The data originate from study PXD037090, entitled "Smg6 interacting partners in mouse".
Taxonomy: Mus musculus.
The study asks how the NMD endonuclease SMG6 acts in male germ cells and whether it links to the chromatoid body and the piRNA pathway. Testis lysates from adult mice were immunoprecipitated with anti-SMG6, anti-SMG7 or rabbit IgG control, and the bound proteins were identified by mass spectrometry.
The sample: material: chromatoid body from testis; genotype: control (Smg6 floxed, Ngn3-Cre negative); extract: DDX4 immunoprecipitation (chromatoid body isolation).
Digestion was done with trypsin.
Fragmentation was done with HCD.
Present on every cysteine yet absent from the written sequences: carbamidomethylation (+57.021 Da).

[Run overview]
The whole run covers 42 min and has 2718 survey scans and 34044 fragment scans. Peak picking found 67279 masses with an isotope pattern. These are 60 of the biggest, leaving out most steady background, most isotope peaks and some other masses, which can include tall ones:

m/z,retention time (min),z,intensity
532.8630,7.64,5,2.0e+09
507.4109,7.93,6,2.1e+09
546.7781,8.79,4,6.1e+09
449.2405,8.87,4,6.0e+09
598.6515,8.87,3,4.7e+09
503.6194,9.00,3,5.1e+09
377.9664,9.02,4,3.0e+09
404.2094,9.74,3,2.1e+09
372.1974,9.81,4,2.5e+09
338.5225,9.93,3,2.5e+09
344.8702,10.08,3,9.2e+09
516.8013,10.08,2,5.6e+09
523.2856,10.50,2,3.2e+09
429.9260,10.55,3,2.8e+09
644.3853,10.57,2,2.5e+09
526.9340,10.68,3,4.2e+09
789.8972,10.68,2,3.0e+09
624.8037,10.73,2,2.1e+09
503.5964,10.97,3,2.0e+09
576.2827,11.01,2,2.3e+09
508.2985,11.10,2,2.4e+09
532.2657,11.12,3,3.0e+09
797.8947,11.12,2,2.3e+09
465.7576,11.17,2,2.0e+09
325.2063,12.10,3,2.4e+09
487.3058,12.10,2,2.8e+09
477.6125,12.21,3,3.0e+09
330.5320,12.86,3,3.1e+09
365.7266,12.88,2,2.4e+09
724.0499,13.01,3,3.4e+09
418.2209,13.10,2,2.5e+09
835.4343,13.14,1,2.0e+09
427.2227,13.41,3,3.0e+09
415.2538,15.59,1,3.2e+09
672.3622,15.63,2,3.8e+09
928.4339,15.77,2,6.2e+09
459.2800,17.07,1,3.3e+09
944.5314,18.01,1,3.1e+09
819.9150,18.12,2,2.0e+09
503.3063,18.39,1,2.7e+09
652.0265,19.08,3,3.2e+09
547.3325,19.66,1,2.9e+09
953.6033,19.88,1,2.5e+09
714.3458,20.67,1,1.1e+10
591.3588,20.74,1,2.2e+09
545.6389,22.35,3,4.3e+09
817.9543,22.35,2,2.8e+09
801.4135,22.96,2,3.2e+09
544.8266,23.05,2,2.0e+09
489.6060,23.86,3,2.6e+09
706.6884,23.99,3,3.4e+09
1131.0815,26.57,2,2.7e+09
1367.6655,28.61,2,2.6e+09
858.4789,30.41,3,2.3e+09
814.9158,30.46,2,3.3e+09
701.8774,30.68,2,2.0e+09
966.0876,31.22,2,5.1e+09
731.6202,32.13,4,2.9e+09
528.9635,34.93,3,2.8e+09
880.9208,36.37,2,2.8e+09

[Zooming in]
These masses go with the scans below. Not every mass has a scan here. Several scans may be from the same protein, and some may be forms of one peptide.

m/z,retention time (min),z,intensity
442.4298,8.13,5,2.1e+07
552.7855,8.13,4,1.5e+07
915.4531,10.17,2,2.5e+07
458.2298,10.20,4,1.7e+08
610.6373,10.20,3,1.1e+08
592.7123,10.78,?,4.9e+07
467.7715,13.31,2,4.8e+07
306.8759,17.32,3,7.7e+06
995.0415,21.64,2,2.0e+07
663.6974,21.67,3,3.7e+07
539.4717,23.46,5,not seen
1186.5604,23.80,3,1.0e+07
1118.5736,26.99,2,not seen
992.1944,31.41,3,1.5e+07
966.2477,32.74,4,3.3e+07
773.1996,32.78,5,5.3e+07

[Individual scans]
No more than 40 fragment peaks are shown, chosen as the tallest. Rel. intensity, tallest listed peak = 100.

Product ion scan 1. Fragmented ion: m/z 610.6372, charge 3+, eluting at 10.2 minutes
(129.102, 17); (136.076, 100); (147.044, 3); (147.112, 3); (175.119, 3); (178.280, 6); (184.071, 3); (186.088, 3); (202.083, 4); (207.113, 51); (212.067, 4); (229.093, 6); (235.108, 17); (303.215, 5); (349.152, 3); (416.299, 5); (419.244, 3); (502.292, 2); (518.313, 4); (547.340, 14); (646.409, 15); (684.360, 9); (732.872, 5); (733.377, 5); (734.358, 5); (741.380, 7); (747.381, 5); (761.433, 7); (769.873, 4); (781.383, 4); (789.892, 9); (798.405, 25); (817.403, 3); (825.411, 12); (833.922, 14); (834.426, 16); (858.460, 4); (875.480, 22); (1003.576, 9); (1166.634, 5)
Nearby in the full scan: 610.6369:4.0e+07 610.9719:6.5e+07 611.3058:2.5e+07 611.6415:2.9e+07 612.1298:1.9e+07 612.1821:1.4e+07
Peak labels:
147.112 → y1+
303.215 → y2+
416.299 → y3+
547.340 → y4+
646.409 → y5+
761.433 → y6+
875.480 → y7+
1003.576 → y8+
502.292 → y8++
1166.634 → y9+
684.360 → y11++
741.380 → y12++
798.405 → y13++
833.922 → y14++
235.108 → b2+
349.152 → b3+
129.102 → y1-H2O+
858.460 → y7-NH3+
732.872 → y12-NH3++
789.892 → y13-NH3++
825.411 → y14-NH3++
207.113 → a2+
184.071 → int. NS-H2O
186.088 → int. AN
202.083 → int. NS
229.093 → int. NN
136.076 → Y immonium
733.377 → y12-NH3++ iso1
834.426 → y14++ iso1
Top candidate: YANNSNYKNDVMIRK
Chance of being right: 99%
Other candidates: -

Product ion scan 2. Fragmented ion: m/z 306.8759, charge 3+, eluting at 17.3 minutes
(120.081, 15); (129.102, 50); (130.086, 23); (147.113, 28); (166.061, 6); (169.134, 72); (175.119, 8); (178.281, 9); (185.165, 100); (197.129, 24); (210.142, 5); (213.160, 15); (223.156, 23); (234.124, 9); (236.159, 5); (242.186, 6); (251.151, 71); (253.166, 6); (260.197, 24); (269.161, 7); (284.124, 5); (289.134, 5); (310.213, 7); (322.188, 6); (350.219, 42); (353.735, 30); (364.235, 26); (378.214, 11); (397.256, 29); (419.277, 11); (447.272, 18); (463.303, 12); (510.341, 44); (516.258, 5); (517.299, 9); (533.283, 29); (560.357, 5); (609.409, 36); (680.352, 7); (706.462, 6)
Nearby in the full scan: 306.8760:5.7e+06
Peak labels:
147.113 → y1+
260.197 → y2+
397.256 → y3+
510.341 → y4+
609.409 → y5+
706.462 → y6+
353.735 → y6++
236.159 → y6+++
213.160 → b2+
310.213 → b3+
129.102 → y1-H2O+
130.086 → y1-NH3+
242.186 → y2-H2O+
185.165 → a2+
169.134 → int. PV-CO
197.129 → int. PV
223.156 → int. LH-CO
251.151 → int. LH
350.219 → int. VLH
364.235 → int. LHL
447.272 → int. PVLH
463.303 → int. VLHL
560.357 → int. PVLHL
Top candidate: VLPVLHLK
Chance of being right: 99%
Other candidates: -

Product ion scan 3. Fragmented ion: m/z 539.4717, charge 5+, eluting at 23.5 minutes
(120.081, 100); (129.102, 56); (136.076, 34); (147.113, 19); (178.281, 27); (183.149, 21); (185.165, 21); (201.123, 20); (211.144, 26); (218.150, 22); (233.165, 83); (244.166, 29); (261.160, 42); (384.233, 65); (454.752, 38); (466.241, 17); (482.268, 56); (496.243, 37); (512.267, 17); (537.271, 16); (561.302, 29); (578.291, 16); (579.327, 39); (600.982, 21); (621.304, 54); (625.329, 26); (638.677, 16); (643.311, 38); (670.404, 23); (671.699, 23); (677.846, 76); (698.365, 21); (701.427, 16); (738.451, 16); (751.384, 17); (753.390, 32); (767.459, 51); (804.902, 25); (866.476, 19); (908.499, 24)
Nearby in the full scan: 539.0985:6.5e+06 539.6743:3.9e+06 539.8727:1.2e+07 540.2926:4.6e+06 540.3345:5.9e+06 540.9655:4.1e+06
Peak labels:
147.113 → y1+
218.150 → y2+
496.243 → y4+
643.311 → y5+
804.902 → b14++
129.102 → y1-H2O+
201.123 → y2-NH3+
120.081 → F immonium
136.076 → Y immonium
Top candidate: INGKDSIEKEHVEEISELFYDAK
Chance of being right: 60%
Other candidates: -

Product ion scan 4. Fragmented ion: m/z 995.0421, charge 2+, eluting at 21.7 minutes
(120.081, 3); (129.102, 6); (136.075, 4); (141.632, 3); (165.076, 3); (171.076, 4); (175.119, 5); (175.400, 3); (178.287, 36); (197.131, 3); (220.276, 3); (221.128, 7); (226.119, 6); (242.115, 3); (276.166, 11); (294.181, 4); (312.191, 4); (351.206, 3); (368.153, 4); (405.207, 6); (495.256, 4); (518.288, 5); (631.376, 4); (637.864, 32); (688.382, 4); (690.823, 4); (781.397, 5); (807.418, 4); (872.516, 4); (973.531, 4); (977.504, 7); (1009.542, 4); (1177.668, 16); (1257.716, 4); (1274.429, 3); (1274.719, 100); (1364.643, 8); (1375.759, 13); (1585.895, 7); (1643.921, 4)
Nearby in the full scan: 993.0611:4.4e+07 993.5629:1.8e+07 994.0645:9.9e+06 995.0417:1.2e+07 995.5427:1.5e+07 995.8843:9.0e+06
Peak labels:
175.119 → y1+
276.166 → y2+
405.207 → y3+
518.288 → y4+
631.376 → y5+
872.516 → y7+
1177.668 → y10+
1274.719 → y11+
637.864 → y11++
1375.759 → y12+
688.382 → y12++
1585.895 → y14+
171.076 → b2-H2O+
242.115 → b3-H2O+
294.181 → int. PLT-H2O
312.191 → int. PLT
Top candidate: TSASGPLTPPAHLQLLETR
Chance of being right: 99%
Other candidates: -

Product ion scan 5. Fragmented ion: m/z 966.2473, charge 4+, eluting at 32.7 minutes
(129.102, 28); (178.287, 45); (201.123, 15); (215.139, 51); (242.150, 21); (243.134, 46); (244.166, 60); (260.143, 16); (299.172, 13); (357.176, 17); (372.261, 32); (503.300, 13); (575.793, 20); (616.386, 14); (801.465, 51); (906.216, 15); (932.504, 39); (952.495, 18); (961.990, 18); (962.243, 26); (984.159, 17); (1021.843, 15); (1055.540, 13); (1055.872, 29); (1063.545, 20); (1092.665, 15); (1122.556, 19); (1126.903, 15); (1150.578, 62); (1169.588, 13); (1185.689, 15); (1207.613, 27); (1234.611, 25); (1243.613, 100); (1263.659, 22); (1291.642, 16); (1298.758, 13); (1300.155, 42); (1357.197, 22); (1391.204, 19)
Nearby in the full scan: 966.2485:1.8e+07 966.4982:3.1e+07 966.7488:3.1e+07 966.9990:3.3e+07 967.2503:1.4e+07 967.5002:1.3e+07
Peak labels:
244.166 → y2+
372.261 → y3+
503.300 → y4+
616.386 → y5+
801.465 → y7+
932.504 → y8+
1063.545 → y9+
1150.578 → y10+
575.793 → y10++
1263.659 → y11+
984.159 → y27+++
1055.540 → y29+++
1126.903 → y31+++
1169.588 → y32+++
243.134 → b2+
952.495 → b17++
1243.613 → b23++
1300.155 → b24++
129.102 → y1-H2O+
1234.611 → b23-H2O++
1291.642 → b24-NH3++
1391.204 → b26-H2O++
215.139 → a2+
961.990 → precursor-NH3++++
201.123 → int. VT
242.150 → int. IQ
260.143 → int. MK
299.172 → int. GQL
357.176 → int. IQD
962.243 → precursor-NH3++++ iso1
1055.872 → y29+++ iso1
Top candidate: EIIQDVTLHDLDVANARPQGGQDILSMMGQLMKPK
Chance of being right: 99%
Other candidates: -

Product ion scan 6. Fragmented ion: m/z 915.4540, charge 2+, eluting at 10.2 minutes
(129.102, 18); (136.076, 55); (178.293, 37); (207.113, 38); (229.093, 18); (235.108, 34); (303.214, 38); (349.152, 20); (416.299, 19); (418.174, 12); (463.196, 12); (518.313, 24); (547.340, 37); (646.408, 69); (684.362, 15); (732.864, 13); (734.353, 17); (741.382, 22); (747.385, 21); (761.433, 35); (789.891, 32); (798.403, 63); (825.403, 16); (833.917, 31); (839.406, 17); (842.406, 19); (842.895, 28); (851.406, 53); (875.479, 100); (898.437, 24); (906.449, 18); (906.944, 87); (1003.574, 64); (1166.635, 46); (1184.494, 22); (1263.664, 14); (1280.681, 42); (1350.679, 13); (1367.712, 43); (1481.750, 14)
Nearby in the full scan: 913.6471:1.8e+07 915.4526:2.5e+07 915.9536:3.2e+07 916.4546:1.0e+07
Same neutral mass as scan 1, at another charge and at about the same time. The peaks in common include scan 1's y6+, y7+, y8+, y9+, y11++, y12++, y13++ and y14++.
Peak labels:
303.214 → y2+
416.299 → y3+
547.340 → y4+
646.408 → y5+
761.433 → y6+
875.479 → y7+
1003.574 → y8+
1166.635 → y9+
1280.681 → y10+
1367.712 → y11+
684.362 → y11++
1481.750 → y12+
741.382 → y12++
798.403 → y13++
833.917 → y14++
235.108 → b2+
349.152 → b3+
463.196 → b4+
1184.494 → b10+
842.406 → b14++
129.102 → y1-H2O+
1263.664 → y10-NH3+
1350.679 → y11-NH3+
732.864 → y12-NH3++
789.891 → y13-NH3++
825.403 → y14-NH3++
207.113 → a2+
906.449 → precursor-H2O++
906.944 → precursor-NH3++
229.093 → int. NN
136.076 → Y immonium
Top candidate: YANNSNYKNDVMIRK
Chance of being right: 99%
Other candidates: -

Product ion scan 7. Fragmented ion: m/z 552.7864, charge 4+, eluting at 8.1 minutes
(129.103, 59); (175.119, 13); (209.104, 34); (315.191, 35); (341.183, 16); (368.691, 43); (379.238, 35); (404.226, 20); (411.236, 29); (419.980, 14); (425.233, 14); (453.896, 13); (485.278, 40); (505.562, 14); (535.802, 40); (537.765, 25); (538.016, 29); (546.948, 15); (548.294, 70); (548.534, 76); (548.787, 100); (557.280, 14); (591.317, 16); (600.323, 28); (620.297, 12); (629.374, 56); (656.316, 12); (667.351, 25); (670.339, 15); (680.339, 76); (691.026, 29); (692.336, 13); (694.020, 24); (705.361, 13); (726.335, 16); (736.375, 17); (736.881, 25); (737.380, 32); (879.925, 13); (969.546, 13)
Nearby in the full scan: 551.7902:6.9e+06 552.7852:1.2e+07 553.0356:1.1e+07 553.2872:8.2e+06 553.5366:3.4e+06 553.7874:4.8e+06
Peak labels:
175.119 → y1+
404.226 → y4+
629.374 → y6+
315.191 → y6++
379.238 → y7++
969.546 → y9+
485.278 → y9++
535.802 → y10++
600.323 → y11++
680.339 → y12++
453.896 → y12+++
736.881 → y13++
879.925 → y16++
667.351 → y18+++
691.026 → y19+++
209.104 → b2+
736.375 → b7+
368.691 → b7++
425.233 → b8++
620.297 → b11++
726.335 → b13++
591.317 → y11-H2O++
548.534 → precursor-NH3++++
341.183 → int. PDK
548.787 → precursor-NH3++++ iso1
737.380 → y13++ iso1
Top candidate: HALKNGDICETPDKPKGTAR
Chance of being right: 99%
Other candidates: -

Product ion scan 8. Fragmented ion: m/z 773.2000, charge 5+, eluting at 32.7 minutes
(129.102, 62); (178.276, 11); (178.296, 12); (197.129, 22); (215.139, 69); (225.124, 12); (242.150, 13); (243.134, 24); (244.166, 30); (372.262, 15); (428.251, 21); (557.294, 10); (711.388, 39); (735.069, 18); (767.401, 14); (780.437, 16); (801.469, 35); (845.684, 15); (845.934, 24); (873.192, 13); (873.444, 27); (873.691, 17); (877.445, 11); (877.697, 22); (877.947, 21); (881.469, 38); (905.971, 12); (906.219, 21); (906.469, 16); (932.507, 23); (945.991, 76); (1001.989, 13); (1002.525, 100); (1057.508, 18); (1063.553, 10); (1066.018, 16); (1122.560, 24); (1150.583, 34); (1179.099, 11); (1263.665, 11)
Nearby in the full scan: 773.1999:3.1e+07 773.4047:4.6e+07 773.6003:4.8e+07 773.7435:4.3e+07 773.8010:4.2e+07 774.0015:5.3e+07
The same neutral mass as scan 5, at another charge and at about the same time. The peaks in common include that scan's b2+, y2+, y3+, y7+, y8+, y9+, y10+ and y11+.
Peak labels:
244.166 → y2+
372.262 → y3+
801.469 → y7+
932.507 → y8+
1063.553 → y9+
1150.583 → y10+
1263.665 → y11+
767.401 → y21+++
243.134 → b2+
129.102 → y1-H2O+
225.124 → b2-H2O+
215.139 → a2+
Top candidate: EIIQDVTLHDLDVANARPQGGQDILSMMGQLMKPK
Chance of being right: 90%
Other candidates: -

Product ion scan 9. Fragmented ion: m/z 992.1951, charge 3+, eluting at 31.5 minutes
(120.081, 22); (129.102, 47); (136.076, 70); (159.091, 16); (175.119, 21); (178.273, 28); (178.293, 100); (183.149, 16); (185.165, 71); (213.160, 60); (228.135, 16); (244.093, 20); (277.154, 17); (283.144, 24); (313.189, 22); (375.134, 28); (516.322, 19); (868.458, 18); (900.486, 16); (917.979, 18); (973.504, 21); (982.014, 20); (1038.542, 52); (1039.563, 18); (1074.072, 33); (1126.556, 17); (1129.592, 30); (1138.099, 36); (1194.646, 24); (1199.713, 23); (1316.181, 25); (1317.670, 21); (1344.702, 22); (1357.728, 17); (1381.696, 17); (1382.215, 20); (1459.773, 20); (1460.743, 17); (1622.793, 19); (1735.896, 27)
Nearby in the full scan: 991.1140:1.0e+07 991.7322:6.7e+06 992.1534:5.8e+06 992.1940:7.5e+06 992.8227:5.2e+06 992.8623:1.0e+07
Peak labels:
175.119 → y1+
900.486 → y7+
1344.702 → y11+
1459.773 → y12+
1622.793 → y13+
1735.896 → y14+
868.458 → y14++
917.979 → y15++
982.014 → y16++
1038.542 → y17++
1074.072 → y18++
1138.099 → y19++
1194.646 → y20++
1316.181 → y22++
1381.696 → y23++
213.160 → b2+
973.504 → y16-NH3++
1129.592 → y19-NH3++
185.165 → a2+
228.135 → int. QV
244.093 → int. DQ
277.154 → int. LY
375.134 → int. MDQ
136.076 → Y immonium
Top candidate: VLMDQLQALQVLYDTSQKQQEVLQR
Chance of being right: 99%
Other candidates: -

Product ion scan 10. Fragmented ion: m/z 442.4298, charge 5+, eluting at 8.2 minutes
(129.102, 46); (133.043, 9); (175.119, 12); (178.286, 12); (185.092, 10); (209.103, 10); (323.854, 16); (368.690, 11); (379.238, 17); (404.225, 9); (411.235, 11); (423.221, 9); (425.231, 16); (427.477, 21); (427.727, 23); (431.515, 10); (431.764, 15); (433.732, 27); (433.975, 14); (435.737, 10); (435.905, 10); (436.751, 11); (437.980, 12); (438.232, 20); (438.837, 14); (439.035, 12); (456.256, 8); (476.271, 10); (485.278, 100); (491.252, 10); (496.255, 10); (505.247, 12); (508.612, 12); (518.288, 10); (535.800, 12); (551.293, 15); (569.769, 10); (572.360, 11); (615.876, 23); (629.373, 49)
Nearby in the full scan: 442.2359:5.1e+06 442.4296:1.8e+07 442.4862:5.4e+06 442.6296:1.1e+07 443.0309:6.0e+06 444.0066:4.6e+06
The same neutral mass as scan 7, at another charge and at about the same time. Recurring here: that scan's b7++, b8++, y1+, y4+, y6+, y7++, y9++ and y10++.
Peak labels:
175.119 → y1+
404.225 → y4+
629.373 → y6+
379.238 → y7++
436.751 → y8++
485.278 → y9++
323.854 → y9+++
535.800 → y10++
209.103 → b2+
368.690 → b7++
425.231 → b8++
505.247 → b9++
569.769 → b10++
476.271 → y9-H2O++
438.232 → int. PDKP
133.043 → C(cam) immonium
Top candidate: HALKNGDICETPDKPKGTAR
Chance of being right: 99%
Other candidates: -

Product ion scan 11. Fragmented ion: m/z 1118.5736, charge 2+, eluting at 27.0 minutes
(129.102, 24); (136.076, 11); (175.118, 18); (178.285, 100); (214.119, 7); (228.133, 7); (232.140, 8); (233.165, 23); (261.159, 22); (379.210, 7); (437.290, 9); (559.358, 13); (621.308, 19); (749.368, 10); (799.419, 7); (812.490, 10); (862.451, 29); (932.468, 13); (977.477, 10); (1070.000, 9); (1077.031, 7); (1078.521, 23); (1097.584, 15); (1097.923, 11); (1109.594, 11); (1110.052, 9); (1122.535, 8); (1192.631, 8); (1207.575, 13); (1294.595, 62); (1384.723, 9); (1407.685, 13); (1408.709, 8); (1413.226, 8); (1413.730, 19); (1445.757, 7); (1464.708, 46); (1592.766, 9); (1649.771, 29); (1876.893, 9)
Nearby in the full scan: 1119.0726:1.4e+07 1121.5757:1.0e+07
Peak labels:
175.118 → y1+
232.140 → y2+
379.210 → y3+
621.308 → y5+
749.368 → y6+
862.451 → y7+
977.477 → y8+
1078.521 → y9+
1207.575 → y10+
1294.595 → y11+
1407.685 → y12+
1464.708 → y13+
1592.766 → y14+
1649.771 → y15+
1876.893 → y18+
261.159 → b2+
233.165 → a2+
1110.052 → precursor-NH3++
214.119 → int. VGG
228.133 → int. GGL
Top candidate: LFVGGLGQGISETDLQNQFGR
Chance of being right: 99%
Other candidates: -

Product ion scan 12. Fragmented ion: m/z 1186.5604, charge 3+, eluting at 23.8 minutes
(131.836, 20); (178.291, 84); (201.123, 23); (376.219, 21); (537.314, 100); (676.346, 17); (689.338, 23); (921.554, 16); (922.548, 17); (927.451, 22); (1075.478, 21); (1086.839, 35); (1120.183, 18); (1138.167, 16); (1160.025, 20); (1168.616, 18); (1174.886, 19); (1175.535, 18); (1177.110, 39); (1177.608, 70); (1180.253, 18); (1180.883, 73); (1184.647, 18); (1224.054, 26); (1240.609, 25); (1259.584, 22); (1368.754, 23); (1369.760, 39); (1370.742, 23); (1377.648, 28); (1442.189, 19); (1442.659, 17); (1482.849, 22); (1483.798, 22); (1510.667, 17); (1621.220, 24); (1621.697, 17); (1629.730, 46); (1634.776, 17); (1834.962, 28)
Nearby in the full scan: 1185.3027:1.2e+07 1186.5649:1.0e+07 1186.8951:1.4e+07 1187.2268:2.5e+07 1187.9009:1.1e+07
Peak labels:
376.219 → y3+
676.346 → y5+
927.451 → y7+
1240.609 → y10+
1377.648 → y11+
689.338 → y11++
1629.730 → y27++
1086.839 → y27+++
201.123 → b2+
1224.054 → b21++
1259.584 → b22++
1621.220 → y27-NH3++
1180.883 → precursor-NH3+++
Top candidate: LSVPTSEWQRGDVFTCSVMHEALHNHYTQK
Chance of being right: 90%
Other candidates: -

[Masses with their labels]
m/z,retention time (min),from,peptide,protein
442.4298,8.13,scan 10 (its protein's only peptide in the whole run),HALKNGDICETPDKPKGTAR,Smn1 (rests on one peptide)
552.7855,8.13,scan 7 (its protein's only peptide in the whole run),HALKNGDICETPDKPKGTAR,Smn1 (rests on one peptide)
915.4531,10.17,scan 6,YANNSNYKNDVMIRK,Magohb (or a close relative)
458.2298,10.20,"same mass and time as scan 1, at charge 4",YANNSNYKNDVMIRK,Magohb (or a close relative)
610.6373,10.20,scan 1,YANNSNYKNDVMIRK,Magohb (or a close relative)
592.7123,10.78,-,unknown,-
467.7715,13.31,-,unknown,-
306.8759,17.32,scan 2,VLPVLHLK,Nol8
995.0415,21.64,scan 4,TSASGPLTPPAHLQLLETR,Wdr62
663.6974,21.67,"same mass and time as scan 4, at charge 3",TSASGPLTPPAHLQLLETR,Wdr62
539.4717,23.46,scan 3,INGKDSIEKEHVEEISELFYDAK (uncertain),"Ruvbl1, if the peptide is right"
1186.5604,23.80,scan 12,LSVPTSEWQRGDVFTCSVMHEALHNHYTQK,-
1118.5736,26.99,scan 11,LFVGGLGQGISETDLQNQFGR,Nol8
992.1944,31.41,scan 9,VLMDQLQALQVLYDTSQKQQEVLQR,Ccdc136
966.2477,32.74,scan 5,EIIQDVTLHDLDVANARPQGGQDILSMMGQLMKPK,Ruvbl1
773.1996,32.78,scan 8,EIIQDVTLHDLDVANARPQGGQDILSMMGQLMKPK,Ruvbl1

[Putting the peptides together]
- Scans 2 and 11: 2 peptides of Nucleolar protein 8 (Nol8, Q3UHX0). These scans cover residues 10-30 and 149-156 of its 1147 residues.